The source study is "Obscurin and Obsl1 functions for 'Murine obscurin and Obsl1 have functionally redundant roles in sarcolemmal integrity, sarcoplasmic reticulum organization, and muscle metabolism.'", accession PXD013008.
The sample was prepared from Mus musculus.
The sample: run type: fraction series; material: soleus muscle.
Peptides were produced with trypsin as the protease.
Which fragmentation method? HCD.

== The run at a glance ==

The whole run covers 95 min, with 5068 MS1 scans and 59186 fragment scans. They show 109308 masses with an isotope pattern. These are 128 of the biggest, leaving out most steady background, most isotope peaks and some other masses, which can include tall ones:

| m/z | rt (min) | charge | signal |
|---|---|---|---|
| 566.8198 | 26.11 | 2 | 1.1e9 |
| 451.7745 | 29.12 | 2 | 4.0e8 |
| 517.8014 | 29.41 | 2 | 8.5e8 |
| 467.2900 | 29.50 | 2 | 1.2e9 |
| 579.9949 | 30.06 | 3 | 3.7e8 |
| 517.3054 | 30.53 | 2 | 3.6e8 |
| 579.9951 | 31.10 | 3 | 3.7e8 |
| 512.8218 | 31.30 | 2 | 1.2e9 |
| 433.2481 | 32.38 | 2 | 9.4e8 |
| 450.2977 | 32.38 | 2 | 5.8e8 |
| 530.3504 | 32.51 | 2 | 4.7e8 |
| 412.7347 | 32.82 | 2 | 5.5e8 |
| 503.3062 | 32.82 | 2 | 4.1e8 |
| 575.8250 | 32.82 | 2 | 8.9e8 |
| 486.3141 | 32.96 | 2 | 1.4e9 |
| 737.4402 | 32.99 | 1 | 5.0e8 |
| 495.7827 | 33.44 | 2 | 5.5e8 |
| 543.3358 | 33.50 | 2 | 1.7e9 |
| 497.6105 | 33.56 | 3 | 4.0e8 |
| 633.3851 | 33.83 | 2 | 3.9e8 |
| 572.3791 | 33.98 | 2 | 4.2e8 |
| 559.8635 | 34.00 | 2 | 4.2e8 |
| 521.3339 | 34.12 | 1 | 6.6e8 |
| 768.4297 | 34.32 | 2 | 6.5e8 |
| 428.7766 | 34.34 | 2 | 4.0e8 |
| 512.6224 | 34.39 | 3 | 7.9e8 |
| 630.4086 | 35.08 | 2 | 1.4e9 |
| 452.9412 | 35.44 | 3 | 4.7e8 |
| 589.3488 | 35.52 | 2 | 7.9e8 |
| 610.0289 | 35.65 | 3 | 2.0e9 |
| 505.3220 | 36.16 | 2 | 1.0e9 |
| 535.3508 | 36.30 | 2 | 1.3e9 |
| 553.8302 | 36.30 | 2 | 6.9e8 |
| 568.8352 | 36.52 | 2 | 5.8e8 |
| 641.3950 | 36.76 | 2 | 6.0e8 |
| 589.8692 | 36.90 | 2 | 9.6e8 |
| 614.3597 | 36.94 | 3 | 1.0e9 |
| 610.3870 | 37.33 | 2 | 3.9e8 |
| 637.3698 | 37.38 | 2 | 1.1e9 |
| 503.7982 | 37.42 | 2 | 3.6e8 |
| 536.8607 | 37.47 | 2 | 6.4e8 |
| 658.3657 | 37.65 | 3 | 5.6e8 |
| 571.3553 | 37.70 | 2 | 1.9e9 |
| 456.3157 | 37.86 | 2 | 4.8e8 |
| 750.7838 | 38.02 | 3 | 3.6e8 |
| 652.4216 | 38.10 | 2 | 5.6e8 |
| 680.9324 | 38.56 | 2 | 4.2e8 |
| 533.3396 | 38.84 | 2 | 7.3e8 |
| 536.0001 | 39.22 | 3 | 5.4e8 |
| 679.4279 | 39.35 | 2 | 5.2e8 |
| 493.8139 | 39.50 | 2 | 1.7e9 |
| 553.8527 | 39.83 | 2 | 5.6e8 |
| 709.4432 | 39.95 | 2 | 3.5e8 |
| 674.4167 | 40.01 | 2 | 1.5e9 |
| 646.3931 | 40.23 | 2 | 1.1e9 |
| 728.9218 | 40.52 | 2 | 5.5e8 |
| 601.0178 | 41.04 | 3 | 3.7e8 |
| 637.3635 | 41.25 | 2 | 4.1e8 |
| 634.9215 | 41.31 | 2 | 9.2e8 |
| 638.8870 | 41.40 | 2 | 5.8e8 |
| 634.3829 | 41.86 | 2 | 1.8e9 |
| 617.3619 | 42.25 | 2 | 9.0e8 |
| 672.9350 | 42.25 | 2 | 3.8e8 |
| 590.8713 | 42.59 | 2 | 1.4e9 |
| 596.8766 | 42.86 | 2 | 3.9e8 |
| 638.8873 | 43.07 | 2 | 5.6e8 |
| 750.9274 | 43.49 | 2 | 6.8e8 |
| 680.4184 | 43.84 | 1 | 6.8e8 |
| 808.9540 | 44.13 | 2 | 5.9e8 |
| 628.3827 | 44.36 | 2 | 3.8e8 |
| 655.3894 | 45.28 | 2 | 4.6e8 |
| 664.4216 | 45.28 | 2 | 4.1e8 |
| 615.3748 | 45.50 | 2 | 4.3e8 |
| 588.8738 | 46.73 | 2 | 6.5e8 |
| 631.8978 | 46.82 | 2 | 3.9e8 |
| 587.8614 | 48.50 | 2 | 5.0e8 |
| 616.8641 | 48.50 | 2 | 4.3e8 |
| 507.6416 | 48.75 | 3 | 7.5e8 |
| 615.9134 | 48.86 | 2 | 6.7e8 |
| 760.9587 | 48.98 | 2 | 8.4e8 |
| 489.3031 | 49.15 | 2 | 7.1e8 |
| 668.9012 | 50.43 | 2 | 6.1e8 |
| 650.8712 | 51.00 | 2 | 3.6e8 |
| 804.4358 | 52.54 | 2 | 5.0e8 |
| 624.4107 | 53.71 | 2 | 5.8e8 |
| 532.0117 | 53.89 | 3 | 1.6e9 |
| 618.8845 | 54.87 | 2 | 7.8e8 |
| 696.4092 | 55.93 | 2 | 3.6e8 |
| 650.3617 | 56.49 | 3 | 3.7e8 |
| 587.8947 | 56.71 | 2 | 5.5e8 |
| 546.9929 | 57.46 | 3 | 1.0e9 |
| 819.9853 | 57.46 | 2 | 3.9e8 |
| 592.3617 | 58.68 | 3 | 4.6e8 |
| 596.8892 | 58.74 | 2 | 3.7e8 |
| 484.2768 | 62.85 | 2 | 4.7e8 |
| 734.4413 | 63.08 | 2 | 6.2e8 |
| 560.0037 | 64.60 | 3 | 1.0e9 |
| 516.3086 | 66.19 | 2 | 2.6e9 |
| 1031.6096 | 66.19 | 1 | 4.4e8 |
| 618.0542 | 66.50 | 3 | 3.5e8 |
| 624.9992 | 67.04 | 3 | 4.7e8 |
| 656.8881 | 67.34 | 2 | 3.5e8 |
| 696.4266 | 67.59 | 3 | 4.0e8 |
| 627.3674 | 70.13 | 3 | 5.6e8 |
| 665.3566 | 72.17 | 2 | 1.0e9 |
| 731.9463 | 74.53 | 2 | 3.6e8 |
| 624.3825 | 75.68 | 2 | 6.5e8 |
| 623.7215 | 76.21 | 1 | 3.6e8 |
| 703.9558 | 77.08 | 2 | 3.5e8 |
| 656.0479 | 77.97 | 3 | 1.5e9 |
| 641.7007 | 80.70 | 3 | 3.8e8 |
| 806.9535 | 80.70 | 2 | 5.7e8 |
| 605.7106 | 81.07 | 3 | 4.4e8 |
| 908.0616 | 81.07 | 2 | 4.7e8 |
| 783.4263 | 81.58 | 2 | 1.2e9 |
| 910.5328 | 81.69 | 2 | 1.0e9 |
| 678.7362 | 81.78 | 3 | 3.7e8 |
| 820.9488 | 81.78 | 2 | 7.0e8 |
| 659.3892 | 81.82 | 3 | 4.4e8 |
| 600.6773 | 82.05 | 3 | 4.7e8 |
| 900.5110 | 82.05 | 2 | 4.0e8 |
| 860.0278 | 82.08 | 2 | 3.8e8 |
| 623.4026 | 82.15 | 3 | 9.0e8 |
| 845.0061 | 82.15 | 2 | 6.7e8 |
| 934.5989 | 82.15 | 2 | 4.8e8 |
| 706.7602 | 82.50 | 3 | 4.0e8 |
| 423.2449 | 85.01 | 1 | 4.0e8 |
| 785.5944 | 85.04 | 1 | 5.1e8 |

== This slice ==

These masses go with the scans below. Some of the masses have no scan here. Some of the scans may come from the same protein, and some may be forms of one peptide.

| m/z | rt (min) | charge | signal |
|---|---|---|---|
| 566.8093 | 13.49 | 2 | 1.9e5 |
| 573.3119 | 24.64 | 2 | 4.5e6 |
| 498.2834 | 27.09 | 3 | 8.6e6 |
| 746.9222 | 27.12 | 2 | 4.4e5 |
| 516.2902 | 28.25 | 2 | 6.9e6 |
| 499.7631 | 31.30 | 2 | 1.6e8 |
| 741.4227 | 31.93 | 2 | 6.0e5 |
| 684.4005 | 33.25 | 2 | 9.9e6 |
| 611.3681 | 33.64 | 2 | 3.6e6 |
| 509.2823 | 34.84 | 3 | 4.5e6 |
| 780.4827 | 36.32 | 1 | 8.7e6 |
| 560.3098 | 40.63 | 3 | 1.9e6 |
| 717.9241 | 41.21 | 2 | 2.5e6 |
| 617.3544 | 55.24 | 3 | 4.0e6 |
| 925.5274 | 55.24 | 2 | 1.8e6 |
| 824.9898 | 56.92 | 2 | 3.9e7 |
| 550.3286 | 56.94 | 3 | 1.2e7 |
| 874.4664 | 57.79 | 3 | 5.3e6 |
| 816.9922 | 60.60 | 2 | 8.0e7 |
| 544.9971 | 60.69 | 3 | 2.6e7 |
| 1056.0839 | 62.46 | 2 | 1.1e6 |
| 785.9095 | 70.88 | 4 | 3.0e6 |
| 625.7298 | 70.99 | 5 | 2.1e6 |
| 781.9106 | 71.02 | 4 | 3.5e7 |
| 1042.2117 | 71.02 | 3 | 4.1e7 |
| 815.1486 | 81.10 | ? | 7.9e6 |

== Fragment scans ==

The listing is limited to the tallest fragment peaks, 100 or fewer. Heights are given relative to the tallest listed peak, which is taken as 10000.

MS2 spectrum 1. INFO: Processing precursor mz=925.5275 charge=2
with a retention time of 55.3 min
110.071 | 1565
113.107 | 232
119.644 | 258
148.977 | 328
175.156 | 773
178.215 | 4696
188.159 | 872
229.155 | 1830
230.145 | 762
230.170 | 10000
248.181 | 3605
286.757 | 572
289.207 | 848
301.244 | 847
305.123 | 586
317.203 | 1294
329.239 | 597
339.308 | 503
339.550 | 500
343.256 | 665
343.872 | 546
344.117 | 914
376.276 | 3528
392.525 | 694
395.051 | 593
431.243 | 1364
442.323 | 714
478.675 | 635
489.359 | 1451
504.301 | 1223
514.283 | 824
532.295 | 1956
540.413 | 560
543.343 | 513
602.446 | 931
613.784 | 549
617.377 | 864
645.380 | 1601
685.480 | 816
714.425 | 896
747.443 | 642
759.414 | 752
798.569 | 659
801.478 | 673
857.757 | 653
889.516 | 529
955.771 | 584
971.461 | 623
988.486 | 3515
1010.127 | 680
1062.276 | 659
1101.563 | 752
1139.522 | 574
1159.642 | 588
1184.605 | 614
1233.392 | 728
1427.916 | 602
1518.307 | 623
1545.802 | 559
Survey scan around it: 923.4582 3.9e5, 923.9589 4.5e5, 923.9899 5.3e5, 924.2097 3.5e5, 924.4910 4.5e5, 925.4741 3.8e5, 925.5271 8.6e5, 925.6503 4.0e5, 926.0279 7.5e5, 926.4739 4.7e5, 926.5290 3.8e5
Assignments:
ion	m/z
y1	376.276
y2	489.359
y3	602.446
b1	317.203
b2	431.243
b3	532.295
b4	645.380
b5	759.414
b7	988.486
b8	1101.563
y4-CH4SO	685.480
y5-CH4SO	798.569
b3-H2O	514.283
b7-NH3	971.461
b9-CH4SO	1184.605
a1	289.207
a3	504.301
a4	617.377
internal NND	344.117
whole tag	230.170
Best match: [TMT6plex]-SNTLNNDIM[Oxidation]LIK[TMT6plex]
Probability: 99%
Could also be: none

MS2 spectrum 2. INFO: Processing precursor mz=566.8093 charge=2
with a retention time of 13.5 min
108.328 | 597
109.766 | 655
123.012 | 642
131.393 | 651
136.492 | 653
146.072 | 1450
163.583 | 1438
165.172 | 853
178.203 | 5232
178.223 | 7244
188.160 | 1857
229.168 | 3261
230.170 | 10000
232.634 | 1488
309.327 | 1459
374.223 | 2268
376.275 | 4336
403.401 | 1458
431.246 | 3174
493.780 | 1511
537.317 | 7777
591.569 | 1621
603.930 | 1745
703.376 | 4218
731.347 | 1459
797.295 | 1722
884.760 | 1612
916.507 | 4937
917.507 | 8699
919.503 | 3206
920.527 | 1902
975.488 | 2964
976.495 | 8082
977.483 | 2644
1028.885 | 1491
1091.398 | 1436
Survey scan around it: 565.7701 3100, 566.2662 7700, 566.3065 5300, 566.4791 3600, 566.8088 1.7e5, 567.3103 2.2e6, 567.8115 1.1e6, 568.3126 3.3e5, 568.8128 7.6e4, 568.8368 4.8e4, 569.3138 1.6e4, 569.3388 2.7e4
Assignments: none
Best match: no peptide assigned

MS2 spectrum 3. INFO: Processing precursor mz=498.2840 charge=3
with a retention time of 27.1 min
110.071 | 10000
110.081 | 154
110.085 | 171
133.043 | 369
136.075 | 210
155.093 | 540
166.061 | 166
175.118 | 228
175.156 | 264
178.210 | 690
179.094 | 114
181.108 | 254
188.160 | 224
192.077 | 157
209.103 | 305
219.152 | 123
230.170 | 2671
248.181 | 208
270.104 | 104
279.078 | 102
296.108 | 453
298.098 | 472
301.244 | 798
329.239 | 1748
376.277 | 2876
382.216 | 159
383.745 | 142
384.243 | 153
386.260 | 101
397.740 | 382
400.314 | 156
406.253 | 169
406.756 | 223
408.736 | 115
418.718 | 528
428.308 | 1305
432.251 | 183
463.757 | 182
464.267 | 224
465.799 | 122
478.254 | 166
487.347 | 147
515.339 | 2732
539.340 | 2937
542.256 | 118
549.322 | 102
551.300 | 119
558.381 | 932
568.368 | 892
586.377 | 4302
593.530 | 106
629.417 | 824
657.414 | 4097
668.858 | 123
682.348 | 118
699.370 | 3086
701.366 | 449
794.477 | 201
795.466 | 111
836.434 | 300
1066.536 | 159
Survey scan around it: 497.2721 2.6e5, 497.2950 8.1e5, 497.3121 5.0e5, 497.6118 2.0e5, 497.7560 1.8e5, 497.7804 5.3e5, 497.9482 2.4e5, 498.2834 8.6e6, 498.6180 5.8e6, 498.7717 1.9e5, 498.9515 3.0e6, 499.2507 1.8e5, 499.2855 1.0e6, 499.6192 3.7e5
Assignments:
ion	m/z
y1	376.277
y2	539.340
y3	699.370
y4	836.434
y4++	418.718
b1	329.239
b2	428.308
b3	515.339
b4	586.377
b5	657.414
b6	794.477
b6++	397.740
y3-NH3	682.348
b4-H2O	568.368
a1	301.244
a2	400.314
a3	487.347
a4	558.381
a5	629.417
internal AH-CO	181.108
internal AH	209.103
internal HC[Carbamidomethyl]-CO	270.104
internal HC[Carbamidomethyl]	298.098
imm H	110.071
imm C(cam)	133.043
imm Y	136.075
whole tag	230.170
Best match: [TMT6plex]-VVSAAHC[Carbamidomethyl]YK[TMT6plex]
Probability: 99%
Could also be: none

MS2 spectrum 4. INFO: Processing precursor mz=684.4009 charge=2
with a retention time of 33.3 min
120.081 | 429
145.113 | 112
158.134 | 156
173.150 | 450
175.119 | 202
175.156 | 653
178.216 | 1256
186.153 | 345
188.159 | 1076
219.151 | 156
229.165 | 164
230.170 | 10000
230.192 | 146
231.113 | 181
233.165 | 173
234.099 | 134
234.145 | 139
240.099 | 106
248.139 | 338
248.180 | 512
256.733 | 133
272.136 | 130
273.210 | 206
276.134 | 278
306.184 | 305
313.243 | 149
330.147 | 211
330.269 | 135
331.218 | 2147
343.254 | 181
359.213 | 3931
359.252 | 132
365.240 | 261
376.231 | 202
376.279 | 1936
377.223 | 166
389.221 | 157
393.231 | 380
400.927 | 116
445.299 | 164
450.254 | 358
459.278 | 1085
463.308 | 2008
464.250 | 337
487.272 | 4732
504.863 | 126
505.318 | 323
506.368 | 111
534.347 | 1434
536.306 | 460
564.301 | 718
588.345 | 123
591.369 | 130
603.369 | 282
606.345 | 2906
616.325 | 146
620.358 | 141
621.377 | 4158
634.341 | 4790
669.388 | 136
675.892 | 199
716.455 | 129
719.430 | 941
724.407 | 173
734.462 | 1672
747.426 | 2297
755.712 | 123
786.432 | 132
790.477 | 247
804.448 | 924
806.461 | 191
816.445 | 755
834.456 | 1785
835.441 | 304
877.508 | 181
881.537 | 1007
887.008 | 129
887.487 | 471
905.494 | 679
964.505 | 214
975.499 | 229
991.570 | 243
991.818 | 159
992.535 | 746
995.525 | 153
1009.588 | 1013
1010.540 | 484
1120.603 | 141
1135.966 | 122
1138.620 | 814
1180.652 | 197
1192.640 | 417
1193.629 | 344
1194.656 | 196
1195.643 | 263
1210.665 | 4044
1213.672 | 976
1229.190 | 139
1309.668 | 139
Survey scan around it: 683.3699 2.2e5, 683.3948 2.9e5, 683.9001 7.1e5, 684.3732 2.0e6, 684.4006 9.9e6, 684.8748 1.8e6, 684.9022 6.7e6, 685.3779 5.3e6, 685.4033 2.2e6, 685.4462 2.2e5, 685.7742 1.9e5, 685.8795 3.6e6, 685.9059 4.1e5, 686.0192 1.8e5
Assignments:
ion	m/z
y1	376.279
y2	463.308
y3	534.347
y4	621.377
y5	734.462
y6	881.537
y7	1009.588
b1	359.213
b2	487.272
b3	634.341
b4	747.426
b5	834.456
b6	905.494
b7	992.535
y1-NH3	359.252
y2-H2O	445.299
y4-H2O	603.369
y5-H2O	716.455
y7-H2O	991.570
b3-H2O	616.325
b5-H2O	816.445
b6-H2O	887.487
b7-NH3	975.499
a1	331.218
a2	459.278
a3	606.345
a4	719.430
a5	806.461
p-NH3++	675.892
internal QF-CO	248.139
internal QF	276.134
internal QFI	389.221
imm F	120.081
whole tag	230.170
Best match: [TMT6plex]-EQFISASK[TMT6plex]
Probability: 99%
Could also be: none

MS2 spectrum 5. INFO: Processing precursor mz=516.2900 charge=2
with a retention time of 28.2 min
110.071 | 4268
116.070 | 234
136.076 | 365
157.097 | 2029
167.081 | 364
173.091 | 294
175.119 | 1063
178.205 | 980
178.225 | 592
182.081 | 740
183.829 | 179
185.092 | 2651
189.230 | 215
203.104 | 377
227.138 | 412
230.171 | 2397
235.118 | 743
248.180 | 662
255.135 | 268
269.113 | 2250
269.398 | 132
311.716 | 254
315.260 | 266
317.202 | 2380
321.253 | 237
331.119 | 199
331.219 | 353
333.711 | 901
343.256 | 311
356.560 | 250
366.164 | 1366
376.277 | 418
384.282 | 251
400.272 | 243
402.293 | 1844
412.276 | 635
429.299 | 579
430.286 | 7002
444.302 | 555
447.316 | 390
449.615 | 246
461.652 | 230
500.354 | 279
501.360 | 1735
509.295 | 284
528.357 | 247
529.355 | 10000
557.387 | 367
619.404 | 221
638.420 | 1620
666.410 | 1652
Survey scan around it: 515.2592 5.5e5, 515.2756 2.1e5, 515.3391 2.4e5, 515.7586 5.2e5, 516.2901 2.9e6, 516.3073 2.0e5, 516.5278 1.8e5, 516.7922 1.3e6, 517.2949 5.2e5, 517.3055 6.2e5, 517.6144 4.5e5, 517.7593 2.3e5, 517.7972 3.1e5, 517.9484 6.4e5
Assignments:
ion	m/z
y1	182.081
y2	269.113
y3	366.164
b1	317.202
b2	430.286
b3	529.355
b4	666.410
b4++	333.711
b2-H2O	412.276
a2	402.293
a3	501.360
a4	638.420
internal PS-CO	157.097
internal PS-H2O	167.081
internal PS	185.092
internal HP	235.118
imm H	110.071
imm Y	136.076
whole tag	230.171
Best match: [TMT6plex]-SIVHPSY
Probability: 95%
Could also be: none

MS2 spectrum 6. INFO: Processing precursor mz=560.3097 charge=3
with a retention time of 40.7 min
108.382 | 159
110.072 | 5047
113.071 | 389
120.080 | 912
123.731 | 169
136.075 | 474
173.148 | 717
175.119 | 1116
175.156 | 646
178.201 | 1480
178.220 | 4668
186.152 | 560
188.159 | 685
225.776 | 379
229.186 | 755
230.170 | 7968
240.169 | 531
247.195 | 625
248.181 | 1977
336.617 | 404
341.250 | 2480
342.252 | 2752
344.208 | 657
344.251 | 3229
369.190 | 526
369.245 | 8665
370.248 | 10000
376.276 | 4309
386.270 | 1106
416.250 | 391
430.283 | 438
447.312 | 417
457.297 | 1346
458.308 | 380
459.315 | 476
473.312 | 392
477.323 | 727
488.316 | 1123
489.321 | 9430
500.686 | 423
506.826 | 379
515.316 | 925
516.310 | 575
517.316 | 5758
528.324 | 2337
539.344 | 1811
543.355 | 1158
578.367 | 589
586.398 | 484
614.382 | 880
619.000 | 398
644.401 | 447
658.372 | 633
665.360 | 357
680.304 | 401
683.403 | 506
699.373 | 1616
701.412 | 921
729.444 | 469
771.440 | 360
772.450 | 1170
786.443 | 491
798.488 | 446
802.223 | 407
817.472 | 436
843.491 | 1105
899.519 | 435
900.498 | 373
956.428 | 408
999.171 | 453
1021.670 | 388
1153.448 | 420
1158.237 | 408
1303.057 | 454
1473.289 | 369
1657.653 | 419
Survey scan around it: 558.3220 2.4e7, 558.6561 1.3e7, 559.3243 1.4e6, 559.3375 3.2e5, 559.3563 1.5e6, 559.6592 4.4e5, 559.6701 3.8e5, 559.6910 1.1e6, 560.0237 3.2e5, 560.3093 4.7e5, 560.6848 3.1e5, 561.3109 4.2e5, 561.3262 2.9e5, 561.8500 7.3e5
Against scan 3, this peptide measures about 186.08 Da heavier. Recurring here: that scan's y1, y2 and y3. Moved by the same mass: that scan's b1 to 515.316 (b2 here), b2 to 614.382 (b3 here), b3 to 701.412 (b4 here), b4 to 772.450 (b5 here), b5 to 843.491 (b6 here).
Assignments:
ion	m/z
y1	376.276
y2	539.344
y3	699.373
b1	416.250
b2	515.316
b3	614.382
b4	701.412
b5	772.450
b6	843.491
b4-H2O	683.403
a3	586.398
imm H	110.072
imm Y	136.075
whole tag	230.170
Best match: [TMT6plex]-WVVSAAHC[Carbamidomethyl]YK[TMT6plex]
Probability: 99%
Could also be: none

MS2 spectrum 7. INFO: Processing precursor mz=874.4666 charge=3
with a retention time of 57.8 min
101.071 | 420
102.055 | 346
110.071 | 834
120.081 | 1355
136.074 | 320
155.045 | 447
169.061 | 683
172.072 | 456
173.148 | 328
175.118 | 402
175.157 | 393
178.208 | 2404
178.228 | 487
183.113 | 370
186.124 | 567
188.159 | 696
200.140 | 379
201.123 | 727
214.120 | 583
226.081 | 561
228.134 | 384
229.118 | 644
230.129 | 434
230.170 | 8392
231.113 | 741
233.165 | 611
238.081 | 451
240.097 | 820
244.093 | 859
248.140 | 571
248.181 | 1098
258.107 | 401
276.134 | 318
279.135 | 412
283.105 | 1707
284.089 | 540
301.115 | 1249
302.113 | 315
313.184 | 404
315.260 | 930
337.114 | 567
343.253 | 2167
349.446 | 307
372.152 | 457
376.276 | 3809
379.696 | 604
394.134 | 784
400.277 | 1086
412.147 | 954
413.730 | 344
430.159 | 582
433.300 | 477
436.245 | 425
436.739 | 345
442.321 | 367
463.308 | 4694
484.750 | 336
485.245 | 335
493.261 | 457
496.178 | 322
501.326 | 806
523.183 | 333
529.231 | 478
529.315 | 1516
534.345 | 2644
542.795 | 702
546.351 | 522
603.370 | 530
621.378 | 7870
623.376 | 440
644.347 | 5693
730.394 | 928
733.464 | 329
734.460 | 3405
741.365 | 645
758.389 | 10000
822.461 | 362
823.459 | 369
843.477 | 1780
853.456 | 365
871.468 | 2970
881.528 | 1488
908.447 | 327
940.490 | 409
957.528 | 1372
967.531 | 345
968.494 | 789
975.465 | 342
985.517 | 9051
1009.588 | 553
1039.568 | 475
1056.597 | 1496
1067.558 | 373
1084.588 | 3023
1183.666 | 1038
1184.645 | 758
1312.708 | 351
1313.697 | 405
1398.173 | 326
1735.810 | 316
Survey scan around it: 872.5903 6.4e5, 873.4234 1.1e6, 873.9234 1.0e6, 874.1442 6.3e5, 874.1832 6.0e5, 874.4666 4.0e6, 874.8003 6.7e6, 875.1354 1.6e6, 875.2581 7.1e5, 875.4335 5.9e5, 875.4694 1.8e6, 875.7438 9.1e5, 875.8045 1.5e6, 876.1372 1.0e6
Compared with scan 4, this peptide measures about 1253.59 Da heavier. Shared peaks include scan 4's y1, y2, y3, y4, y5, y6 and y7.
Assignments:
ion	m/z
y1	376.276
y2	463.308
y3	534.345
y4	621.378
y5	734.460
y6	881.528
y7	1009.588
b1	343.253
b2	400.277
b3	529.315
b4	644.347
b5	758.389
b6	871.468
b7	985.517
b8	1084.588
b9	1183.666
b10	1312.708
y4-H2O	603.370
b5-NH3	741.365
b6-H2O	853.456
b7-NH3	968.494
b8-NH3	1067.558
a1	315.260
a3	501.326
a5	730.394
a6	843.477
internal GN	172.072
internal IS-H2O	183.113
internal NV-CO	186.124
internal NI-CO	200.140
internal IS	201.123
internal NV	214.120
internal NE-H2O	226.081
internal NI	228.134
internal VE	229.118
internal EQ-H2O	240.097
internal NE	244.093
internal QF-CO	248.140
internal EQ	258.107
internal QF	276.134
internal EGN-H2O	283.105
internal EGN	301.115
internal NEQ	372.152
internal EGNE	430.159
imm Q	101.071
imm E	102.055
imm F	120.081
whole tag	230.170
Best match: [TMT6plex]-LGEDNINVVEGNEQFISASK[TMT6plex]
Probability: 99%
Could also be: none

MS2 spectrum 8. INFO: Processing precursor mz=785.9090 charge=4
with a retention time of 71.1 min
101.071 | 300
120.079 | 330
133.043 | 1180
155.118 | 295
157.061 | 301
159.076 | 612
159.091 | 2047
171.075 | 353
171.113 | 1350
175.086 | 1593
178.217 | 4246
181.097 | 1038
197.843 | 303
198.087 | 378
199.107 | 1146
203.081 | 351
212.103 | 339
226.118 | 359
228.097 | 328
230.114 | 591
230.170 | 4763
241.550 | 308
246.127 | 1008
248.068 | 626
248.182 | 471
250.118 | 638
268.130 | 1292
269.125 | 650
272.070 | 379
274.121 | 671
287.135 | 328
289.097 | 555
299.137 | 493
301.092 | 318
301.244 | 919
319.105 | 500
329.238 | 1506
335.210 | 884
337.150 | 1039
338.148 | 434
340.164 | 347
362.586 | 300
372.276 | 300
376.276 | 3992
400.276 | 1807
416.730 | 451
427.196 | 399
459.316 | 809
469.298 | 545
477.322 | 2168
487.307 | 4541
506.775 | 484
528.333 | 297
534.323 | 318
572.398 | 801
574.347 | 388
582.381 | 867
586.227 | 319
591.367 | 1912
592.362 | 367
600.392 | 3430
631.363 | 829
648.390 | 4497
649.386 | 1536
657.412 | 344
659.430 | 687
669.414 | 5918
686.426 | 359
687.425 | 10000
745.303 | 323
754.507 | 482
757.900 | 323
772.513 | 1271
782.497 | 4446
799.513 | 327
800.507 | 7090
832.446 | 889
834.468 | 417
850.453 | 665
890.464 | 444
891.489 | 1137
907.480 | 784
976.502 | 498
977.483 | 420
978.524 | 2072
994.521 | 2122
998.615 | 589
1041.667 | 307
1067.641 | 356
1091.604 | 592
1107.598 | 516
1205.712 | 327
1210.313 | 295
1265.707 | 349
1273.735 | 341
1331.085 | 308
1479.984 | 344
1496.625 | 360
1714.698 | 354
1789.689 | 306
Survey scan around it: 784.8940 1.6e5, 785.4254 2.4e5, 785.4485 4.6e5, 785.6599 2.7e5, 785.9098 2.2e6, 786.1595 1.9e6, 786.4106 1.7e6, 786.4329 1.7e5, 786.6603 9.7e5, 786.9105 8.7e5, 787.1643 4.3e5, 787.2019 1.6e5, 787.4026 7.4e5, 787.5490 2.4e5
Assignments:
ion	m/z
y1	376.276
y2	477.322
y3	591.367
y4	648.390
y5	850.453
y6	907.480
y7	994.521
y8	1107.598
b1	329.238
b2	400.276
b3	487.307
b4	600.392
b5	687.425
b6	800.507
b8	998.615
y4-NH3	631.363
y5-H2O	832.446
y5-H2O++	416.730
y6-NH3	890.464
y7-H2O	976.502
y7-NH3	977.483
b3-H2O	469.298
b4-H2O	582.381
b5-H2O	669.414
b6-H2O	782.497
b9-H2O	1067.641
a1	301.244
a2	372.276
a3	459.316
a4	572.398
a5	659.430
a6	772.513
internal AS	159.076
internal PT-CO	171.113
internal PT-H2O	181.097
internal PT	199.107
internal TQ-H2O	212.103
internal TQ	230.114
internal C[Carbamidomethyl]L-CO	246.127
internal SC[Carbamidomethyl]	248.068
internal GTQ-H2O	269.125
internal C[Carbamidomethyl]L	274.121
internal GTQ	287.135
internal QC[Carbamidomethyl]	289.097
internal SC[Carbamidomethyl]A	319.105
imm Q	101.071
imm C(cam)	133.043
imm W	159.091
whole tag	230.170
Best match: [TMT6plex]-VASISLPTSC[Carbamidomethyl]ASAGTQC[Carbamidomethyl]LISGW[Oxidation]GNTK[TMT6plex]
Probability: 65%
Could also be: none

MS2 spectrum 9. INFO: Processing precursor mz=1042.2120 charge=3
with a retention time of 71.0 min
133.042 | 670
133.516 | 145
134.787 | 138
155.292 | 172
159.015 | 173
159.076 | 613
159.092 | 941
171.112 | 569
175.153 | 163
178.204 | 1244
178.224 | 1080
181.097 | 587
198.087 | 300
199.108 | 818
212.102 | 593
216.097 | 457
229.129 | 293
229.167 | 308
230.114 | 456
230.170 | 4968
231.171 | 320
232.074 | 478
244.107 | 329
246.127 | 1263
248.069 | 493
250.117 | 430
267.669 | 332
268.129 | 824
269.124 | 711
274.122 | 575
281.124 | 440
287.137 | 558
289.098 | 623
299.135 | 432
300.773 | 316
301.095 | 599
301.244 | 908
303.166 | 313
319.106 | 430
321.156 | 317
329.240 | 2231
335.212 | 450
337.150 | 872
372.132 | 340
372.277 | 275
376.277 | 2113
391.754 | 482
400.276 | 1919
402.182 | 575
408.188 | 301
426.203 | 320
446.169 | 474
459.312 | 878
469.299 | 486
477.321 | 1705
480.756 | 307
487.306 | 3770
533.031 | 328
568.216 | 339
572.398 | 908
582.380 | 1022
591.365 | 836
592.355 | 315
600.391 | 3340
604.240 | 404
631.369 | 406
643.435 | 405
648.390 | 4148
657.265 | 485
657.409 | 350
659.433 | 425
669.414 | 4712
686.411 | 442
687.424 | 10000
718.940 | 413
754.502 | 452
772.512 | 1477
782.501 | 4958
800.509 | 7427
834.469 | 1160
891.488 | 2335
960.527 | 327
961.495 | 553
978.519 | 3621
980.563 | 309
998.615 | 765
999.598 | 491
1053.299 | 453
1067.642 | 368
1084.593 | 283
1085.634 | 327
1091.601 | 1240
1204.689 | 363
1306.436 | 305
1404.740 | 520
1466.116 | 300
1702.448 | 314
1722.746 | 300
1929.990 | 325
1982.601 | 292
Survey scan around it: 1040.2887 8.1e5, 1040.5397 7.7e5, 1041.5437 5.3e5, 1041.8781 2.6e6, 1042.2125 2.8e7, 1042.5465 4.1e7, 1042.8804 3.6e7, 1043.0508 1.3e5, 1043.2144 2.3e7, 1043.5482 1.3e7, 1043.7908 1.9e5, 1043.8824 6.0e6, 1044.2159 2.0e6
Assignments:
ion	m/z
y1	376.277
y2	477.321
y3	591.365
y4	648.390
y5	834.469
y6	891.488
y7	978.519
y8	1091.601
y9	1204.689
b1	329.240
b2	400.276
b3	487.306
b4	600.391
b5	687.424
b6	800.509
b8	998.615
b9	1085.634
y4-NH3	631.369
y7-NH3	961.495
y7-H2O++	480.756
b3-H2O	469.299
b4-H2O	582.380
b5-H2O	669.414
b6-H2O	782.501
b9-H2O	1067.642
a1	301.244
a2	372.277
a3	459.312
a4	572.398
a5	659.433
a6	772.512
internal AS	159.076
internal PT-CO	171.112
internal PT-H2O	181.097
internal NT-H2O	198.087
internal PT	199.108
internal TQ-H2O	212.102
internal NT	216.097
internal TQ	230.114
internal C[Carbamidomethyl]A	232.074
internal GW	244.107
internal C[Carbamidomethyl]L-CO	246.127
internal SC[Carbamidomethyl]	248.069
internal GTQ-H2O	269.124
internal C[Carbamidomethyl]L	274.122
internal GTQ	287.137
internal QC[Carbamidomethyl]	289.098
internal SC[Carbamidomethyl]A-H2O	301.095
internal SC[Carbamidomethyl]A	319.106
internal QC[Carbamidomethyl]L	402.182
internal PTSC[Carbamidomethyl]	446.169
internal PTSC[Carbamidomethyl]AS	604.240
imm C(cam)	133.042
imm W	159.092
whole tag	230.170
Best match: [TMT6plex]-VASISLPTSC[Carbamidomethyl]ASAGTQC[Carbamidomethyl]LISGWGNTK[TMT6plex]
Probability: 99%
Could also be: none

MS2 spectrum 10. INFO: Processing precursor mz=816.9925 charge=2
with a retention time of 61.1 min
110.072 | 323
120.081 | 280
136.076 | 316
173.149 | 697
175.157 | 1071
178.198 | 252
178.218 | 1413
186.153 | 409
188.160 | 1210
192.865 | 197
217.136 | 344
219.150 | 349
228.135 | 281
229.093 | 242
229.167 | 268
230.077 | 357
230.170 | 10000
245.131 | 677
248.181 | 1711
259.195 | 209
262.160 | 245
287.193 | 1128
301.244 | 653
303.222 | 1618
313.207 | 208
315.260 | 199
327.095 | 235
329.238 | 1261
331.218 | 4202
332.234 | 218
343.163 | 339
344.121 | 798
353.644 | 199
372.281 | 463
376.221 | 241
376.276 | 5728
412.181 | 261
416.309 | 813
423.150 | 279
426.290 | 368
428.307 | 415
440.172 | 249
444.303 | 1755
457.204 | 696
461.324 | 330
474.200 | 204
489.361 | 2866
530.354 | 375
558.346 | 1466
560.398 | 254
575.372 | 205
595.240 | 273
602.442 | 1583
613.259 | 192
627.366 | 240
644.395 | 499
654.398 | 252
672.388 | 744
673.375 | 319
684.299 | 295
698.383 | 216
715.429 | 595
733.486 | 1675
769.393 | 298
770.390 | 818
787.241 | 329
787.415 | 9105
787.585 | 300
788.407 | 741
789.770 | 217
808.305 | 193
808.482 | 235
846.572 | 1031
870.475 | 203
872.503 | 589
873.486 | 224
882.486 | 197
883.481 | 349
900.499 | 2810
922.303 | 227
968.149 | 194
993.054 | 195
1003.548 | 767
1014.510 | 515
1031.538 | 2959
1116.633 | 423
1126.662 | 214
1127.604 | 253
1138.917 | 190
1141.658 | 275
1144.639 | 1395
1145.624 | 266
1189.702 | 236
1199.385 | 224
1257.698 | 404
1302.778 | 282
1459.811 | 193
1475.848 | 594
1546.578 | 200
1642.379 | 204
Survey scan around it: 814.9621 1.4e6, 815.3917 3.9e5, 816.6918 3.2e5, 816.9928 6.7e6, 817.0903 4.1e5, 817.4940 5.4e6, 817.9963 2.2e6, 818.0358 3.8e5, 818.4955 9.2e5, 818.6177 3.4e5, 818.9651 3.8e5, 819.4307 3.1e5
Compared with scan 1, this peptide measures about 217.07 Da lighter. Shared peaks include that scan's y1, y2 and y3.
Assignments:
ion	m/z
y1	376.276
y2	489.361
y3	602.442
y4	733.486
y5	846.572
y9	1302.778
b1	331.218
b2	444.303
b3	558.346
b4	672.388
b5	787.415
b6	900.499
b7	1031.538
b9	1257.698
b2-H2O	426.290
b5-NH3	770.390
b6-H2O	882.486
b6-NH3	883.481
b7-NH3	1014.510
b8-NH3	1127.604
a1	303.222
a2	416.309
a3	530.354
a4	644.395
a6	872.503
a7	1003.548
p-NH3++	808.482
internal IM-CO	217.136
internal LN	228.135
internal NN	229.093
internal ND	230.077
internal IM	245.131
internal NDI	343.163
internal NND	344.121
internal LNND	457.204
internal NDIM	474.200
whole tag	230.170
Best match: [TMT6plex]-TLNNDIMLIK[TMT6plex]
Probability: 98%
Could also be: none

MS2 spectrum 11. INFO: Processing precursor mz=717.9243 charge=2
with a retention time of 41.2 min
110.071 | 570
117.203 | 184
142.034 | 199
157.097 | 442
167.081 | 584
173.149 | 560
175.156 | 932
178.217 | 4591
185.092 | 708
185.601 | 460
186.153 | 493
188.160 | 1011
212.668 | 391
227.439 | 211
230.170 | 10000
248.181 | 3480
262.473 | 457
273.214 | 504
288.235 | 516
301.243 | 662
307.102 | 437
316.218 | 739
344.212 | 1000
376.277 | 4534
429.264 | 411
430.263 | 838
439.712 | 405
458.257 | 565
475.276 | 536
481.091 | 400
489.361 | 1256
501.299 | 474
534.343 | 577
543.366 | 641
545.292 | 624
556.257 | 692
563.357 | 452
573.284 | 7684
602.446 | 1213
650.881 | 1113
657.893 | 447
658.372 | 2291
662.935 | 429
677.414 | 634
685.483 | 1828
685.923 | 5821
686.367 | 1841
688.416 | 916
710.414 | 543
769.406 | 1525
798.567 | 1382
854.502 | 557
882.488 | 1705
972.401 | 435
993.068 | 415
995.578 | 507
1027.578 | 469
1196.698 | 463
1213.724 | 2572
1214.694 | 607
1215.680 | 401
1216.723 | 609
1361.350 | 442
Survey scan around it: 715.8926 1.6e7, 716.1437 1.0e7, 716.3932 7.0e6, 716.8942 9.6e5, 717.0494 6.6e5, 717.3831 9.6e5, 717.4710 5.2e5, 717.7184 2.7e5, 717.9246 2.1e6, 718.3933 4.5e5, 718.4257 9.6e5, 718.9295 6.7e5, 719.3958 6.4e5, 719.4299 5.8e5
Compared with scan 1, the neutral mass is about 415.21 Da lighter. The peaks in common include scan 1's y1, y2 and y3. Moved by the same mass: scan 1's b5 to 344.212 (b1 here), b7 to 573.284 (b3 here), b8 to 686.367 (b4 here).
Assignments:
ion	m/z
y1	376.277
y2	489.361
y3	602.446
b1	344.212
b2	458.257
b3	573.284
b4	686.367
y4-CH4SO	685.483
y5-CH4SO	798.567
b3-NH3	556.257
b5-CH4SO	769.406
b6-CH4SO	882.488
b7-CH4SO	995.578
a1	316.218
a2	430.263
a3	545.292
a4	658.372
p-CH4SO++	685.923
whole tag	230.170
Best match: [TMT6plex]-NNDIM[Oxidation]LIK[TMT6plex]
Probability: 70%
Could also be: [TMT6plex]-NNDIM[Oxidation]LLK[TMT6plex], probability 25%

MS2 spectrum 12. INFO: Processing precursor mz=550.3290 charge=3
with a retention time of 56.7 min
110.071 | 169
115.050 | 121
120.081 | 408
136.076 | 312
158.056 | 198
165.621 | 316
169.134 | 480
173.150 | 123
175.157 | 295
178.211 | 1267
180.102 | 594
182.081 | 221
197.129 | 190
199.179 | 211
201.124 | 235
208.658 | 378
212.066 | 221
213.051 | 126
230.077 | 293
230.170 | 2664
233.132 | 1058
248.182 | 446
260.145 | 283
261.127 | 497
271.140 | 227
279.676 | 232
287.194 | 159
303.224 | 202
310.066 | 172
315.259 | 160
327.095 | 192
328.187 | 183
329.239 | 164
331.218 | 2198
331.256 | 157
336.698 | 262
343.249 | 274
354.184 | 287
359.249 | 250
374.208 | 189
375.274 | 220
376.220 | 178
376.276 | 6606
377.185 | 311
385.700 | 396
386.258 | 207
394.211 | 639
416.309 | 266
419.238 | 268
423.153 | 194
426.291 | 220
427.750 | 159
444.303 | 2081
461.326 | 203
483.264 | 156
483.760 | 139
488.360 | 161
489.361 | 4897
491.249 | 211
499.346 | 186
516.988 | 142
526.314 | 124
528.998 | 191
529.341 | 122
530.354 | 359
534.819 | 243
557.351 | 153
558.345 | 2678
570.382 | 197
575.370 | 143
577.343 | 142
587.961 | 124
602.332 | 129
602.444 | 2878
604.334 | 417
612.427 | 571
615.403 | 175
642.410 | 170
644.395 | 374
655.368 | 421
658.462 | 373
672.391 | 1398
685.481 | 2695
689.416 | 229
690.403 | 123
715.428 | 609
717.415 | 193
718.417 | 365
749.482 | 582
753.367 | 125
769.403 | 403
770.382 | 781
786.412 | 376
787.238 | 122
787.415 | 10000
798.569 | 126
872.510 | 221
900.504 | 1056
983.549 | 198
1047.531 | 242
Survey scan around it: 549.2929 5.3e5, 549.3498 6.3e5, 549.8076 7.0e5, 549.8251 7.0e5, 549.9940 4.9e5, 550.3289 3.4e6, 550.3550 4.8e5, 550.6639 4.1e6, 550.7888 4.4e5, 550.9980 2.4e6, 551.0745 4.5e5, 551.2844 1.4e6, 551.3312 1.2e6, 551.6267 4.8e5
Compared with scan 10, this peptide measures about 15.99 Da heavier. Recurring here: scan 10's b2, b3, b4, b5, b6, y1, y2 and y3. Shifted by that mass: that scan's b7 to 1047.531, y4 to 749.482.
Assignments:
ion	m/z
y1	376.276
y2	489.361
y3	602.444
y4	749.482
b1	331.218
b2	444.303
b3	558.345
b4	672.391
b5	787.415
b6	900.504
b7	1047.531
y1-NH3	359.249
y4-CH4SO	685.481
y5-CH4SO	798.569
b2-H2O	426.291
b4-NH3	655.368
b5-H2O	769.403
b5-NH3	770.382
a1	303.224
a2	416.309
a3	530.354
a4	644.395
a6	872.510
p-CH4SO+++	528.998
internal ND	230.077
internal IM[Oxidation]-CO	233.132
internal IM[Oxidation]	261.127
internal IM[Oxidation]L	374.208
whole tag	230.170
Best match: [TMT6plex]-TLNNDIM[Oxidation]LIK[TMT6plex]
Probability: 98%
Could also be: none

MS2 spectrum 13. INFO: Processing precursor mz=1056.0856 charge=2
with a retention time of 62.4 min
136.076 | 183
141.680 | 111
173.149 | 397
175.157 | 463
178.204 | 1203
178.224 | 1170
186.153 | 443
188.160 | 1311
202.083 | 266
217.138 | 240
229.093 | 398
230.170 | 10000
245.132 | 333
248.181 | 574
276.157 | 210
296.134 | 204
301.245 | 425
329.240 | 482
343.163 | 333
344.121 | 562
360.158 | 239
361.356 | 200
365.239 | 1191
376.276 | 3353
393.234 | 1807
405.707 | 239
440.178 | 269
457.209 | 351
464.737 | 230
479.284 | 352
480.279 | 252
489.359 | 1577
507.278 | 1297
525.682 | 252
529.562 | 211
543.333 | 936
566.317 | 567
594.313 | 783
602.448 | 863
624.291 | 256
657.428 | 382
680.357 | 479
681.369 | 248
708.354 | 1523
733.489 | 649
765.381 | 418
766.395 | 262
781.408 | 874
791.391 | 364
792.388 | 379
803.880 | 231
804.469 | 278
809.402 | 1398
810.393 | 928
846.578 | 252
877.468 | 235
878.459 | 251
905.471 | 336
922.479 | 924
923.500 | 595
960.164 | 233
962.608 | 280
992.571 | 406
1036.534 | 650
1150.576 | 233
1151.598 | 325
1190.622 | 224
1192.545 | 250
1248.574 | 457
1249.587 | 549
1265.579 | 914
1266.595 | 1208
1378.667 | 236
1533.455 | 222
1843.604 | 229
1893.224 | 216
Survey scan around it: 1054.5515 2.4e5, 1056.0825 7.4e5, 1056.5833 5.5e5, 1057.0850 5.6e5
Relative to scan 10, this peptide measures about 478.19 Da heavier. Recurring here: that scan's y1, y2, y3, y4 and y5. Moved by the same mass: scan 10's b1 to 809.402 (b5 here), b2 to 922.479 (b6 here), b3 to 1036.534 (b7 here), b4 to 1150.576 (b8 here), b5 to 1265.579 (b9 here).
Assignments:
ion	m/z
y1	376.276
y2	489.359
y3	602.448
y4	733.489
y5	846.578
b1	393.234
b2	507.278
b3	594.313
b4	708.354
b5	809.402
b6	922.479
b7	1036.534
b8	1150.576
b9	1265.579
b10	1378.667
b5-H2O	791.391
b5-NH3	792.388
b6-NH3	905.471
b9-NH3	1248.574
a1	365.239
a2	479.284
a3	566.317
a4	680.357
a5	781.408
internal NDI	343.163
internal NND	344.121
internal DIM	360.158
internal LNND	457.209
imm Y	136.076
whole tag	230.170
b9-NH3 13C	1249.587
Best match: [TMT6plex]-YNSNTLNNDIMLIK[TMT6plex]
Probability: 99%
Could also be: none

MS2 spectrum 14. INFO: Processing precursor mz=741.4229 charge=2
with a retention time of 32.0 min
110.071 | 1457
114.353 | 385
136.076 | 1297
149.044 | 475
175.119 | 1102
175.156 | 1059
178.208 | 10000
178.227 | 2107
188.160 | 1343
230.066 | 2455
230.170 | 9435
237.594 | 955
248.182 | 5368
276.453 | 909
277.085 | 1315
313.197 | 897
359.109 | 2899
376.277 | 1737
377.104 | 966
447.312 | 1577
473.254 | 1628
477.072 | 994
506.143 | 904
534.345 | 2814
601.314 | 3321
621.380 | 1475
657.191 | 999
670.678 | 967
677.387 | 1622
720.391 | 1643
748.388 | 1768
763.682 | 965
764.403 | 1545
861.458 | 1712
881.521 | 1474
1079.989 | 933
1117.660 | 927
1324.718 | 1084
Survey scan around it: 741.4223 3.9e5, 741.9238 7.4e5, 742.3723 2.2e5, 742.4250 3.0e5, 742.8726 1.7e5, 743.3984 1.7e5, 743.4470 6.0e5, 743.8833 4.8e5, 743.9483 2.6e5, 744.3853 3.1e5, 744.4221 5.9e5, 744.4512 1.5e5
Compared with scan 4, the neutral mass is about 114.04 Da heavier. Recurring here: that scan's y1, y3, y4 and y6. Moved by the same mass: that scan's b1 to 473.254 (b2 here), b2 to 601.314 (b3 here), b3 to 748.388 (b4 here), b4 to 861.458 (b5 here).
Assignments:
ion	m/z
y1	376.277
y3	534.345
y4	621.380
y6	881.521
b2	473.254
b3	601.314
b4	748.388
b5	861.458
a4	720.391
whole tag	230.170
Best match: [TMT6plex]-NEQFISASK[TMT6plex]
Probability: 98%
Could also be: none

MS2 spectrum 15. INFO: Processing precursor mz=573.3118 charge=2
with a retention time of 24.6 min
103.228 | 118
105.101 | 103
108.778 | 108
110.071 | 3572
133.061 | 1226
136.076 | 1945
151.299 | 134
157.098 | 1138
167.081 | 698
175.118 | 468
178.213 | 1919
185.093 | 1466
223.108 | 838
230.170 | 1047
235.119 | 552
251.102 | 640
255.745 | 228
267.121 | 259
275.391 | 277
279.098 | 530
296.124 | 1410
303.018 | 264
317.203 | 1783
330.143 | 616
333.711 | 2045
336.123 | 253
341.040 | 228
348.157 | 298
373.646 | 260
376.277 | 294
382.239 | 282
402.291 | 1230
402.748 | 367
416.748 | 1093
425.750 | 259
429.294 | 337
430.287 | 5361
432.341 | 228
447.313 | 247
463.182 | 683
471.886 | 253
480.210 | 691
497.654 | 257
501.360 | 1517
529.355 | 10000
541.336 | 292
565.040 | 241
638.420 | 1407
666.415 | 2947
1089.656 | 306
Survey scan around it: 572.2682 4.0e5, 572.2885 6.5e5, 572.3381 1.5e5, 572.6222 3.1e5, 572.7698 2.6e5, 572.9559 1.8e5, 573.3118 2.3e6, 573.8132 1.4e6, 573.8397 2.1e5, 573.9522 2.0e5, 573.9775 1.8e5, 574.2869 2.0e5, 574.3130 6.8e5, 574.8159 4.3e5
Relative to scan 5, the neutral mass is about 114.04 Da heavier. Shared peaks include that scan's b1, b2, b3, b4 and b4++. Shifted by that mass: that scan's y1 to 296.124 (y2 here), y3 to 480.210 (y4 here).
Assignments:
ion	m/z
y1	133.061
y2	296.124
y4	480.210
b1	317.203
b2	430.287
b3	529.355
b4	666.415
b4++	333.711
b5++	382.239
b6++	425.750
y2-NH3	279.098
y4-NH3	463.182
b6-H2O++	416.748
a2	402.291
a3	501.360
a4	638.420
internal PS-CO	157.098
internal PS-H2O	167.081
internal PS	185.093
internal SY-CO	223.108
internal HP	235.119
internal SY	251.102
internal PSY-H2O	330.143
internal PSY	348.157
imm H	110.071
imm Y	136.076
whole tag	230.170
Best match: [TMT6plex]-SIVHPSYN
Probability: 99%
Could also be: none

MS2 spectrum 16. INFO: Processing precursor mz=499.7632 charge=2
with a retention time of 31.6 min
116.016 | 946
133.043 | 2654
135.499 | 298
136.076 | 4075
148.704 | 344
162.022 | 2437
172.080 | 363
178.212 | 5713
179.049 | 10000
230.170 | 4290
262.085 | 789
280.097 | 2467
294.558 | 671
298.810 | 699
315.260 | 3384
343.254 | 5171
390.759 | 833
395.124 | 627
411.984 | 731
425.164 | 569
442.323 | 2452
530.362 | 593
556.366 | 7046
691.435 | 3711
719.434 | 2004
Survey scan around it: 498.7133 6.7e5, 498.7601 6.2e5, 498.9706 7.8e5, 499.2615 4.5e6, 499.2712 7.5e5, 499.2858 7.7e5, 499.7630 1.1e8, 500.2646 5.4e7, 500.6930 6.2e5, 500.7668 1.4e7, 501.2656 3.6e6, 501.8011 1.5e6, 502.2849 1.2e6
Assignments:
ion	m/z
y1	179.049
y2	280.097
b1	343.254
b2	442.323
b4	556.366
b5	719.434
y2-H2O	262.085
a1	315.260
a5	691.435
imm C(cam)	133.043
imm Y	136.076
whole tag	230.170
Best match: [TMT6plex]-IVGGYTC[Carbamidomethyl]
Probability: 99%
Could also be: none

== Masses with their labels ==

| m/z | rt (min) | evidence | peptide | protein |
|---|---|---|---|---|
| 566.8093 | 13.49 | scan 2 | unknown | - |
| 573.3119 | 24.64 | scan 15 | [TMT6plex]-SIVHPSYN | PRSS1 of Bos taurus, a contaminant |
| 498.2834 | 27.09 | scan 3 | [TMT6plex]-VVSAAHC[Carbamidomethyl]YK[TMT6plex] | PRSS1 of Bos taurus (or a close relative), a contaminant |
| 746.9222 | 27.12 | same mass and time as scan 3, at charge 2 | [TMT6plex]-VVSAAHC[Carbamidomethyl]YK[TMT6plex] | PRSS1 of Bos taurus (or a close relative), a contaminant |
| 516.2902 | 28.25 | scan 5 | [TMT6plex]-SIVHPSY | PRSS1 of Bos taurus, a contaminant |
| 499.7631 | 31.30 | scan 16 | [TMT6plex]-IVGGYTC[Carbamidomethyl] | PRSS1 of Bos taurus (or a close relative), a contaminant |
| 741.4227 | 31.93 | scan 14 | [TMT6plex]-NEQFISASK[TMT6plex] | PRSS1 of Bos taurus, a contaminant |
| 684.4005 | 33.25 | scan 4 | [TMT6plex]-EQFISASK[TMT6plex] | PRSS1 of Bos taurus, a contaminant |
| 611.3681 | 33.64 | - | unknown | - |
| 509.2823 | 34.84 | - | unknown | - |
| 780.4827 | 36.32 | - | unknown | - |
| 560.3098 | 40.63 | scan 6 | [TMT6plex]-WVVSAAHC[Carbamidomethyl]YK[TMT6plex] | PRSS1 of Bos taurus (or a close relative), a contaminant |
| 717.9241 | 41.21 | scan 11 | [TMT6plex]-NNDIM[Oxidation]LIK[TMT6plex] (I or L uncertain) | PRSS1 of Bos taurus (or a close relative), a contaminant |
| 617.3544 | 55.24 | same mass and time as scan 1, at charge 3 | [TMT6plex]-SNTLNNDIM[Oxidation]LIK[TMT6plex] | PRSS1 of Bos taurus, a contaminant |
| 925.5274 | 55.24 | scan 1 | [TMT6plex]-SNTLNNDIM[Oxidation]LIK[TMT6plex] | PRSS1 of Bos taurus, a contaminant |
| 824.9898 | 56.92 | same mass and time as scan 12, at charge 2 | [TMT6plex]-TLNNDIM[Oxidation]LIK[TMT6plex] | PRSS1 of Bos taurus (or a close relative), a contaminant |
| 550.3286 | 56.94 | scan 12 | [TMT6plex]-TLNNDIM[Oxidation]LIK[TMT6plex] | PRSS1 of Bos taurus (or a close relative), a contaminant |
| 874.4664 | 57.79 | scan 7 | [TMT6plex]-LGEDNINVVEGNEQFISASK[TMT6plex] | PRSS1 of Bos taurus, a contaminant |
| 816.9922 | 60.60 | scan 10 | [TMT6plex]-TLNNDIMLIK[TMT6plex] | PRSS1 of Bos taurus (or a close relative), a contaminant |
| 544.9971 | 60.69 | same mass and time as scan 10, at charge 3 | [TMT6plex]-TLNNDIMLIK[TMT6plex] | PRSS1 of Bos taurus (or a close relative), a contaminant |
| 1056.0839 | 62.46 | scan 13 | [TMT6plex]-YNSNTLNNDIMLIK[TMT6plex] | PRSS1 of Bos taurus, a contaminant |
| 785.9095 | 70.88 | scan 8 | [TMT6plex]-VASISLPTSC[Carbamidomethyl]ASAGTQC[Carbamidomethyl]LISGW[Oxidation]GNTK[TMT6plex] (uncertain) | PRSS1 of Bos taurus, a contaminant, if the peptide is right |
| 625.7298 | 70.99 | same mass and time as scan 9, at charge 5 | [TMT6plex]-VASISLPTSC[Carbamidomethyl]ASAGTQC[Carbamidomethyl]LISGWGNTK[TMT6plex] | PRSS1 of Bos taurus, a contaminant |
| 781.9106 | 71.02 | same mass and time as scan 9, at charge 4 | [TMT6plex]-VASISLPTSC[Carbamidomethyl]ASAGTQC[Carbamidomethyl]LISGWGNTK[TMT6plex] | PRSS1 of Bos taurus, a contaminant |
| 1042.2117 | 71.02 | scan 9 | [TMT6plex]-VASISLPTSC[Carbamidomethyl]ASAGTQC[Carbamidomethyl]LISGWGNTK[TMT6plex] | PRSS1 of Bos taurus, a contaminant |
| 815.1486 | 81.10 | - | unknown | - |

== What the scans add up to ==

- Scans 1, 3, 4, 5, 6, 7, 9, 10, 11, 12, 13, 14, 15 and 16: 13 peptides of Serine protease 1 (PRSS1, P00760, Bos taurus), a common contaminant. These scans cover residues 24-30, 57-66, 73-112 and 123-148 of its 246 residues. 5 of the peptides could also come from a close relative. Scan 8 may belong here too.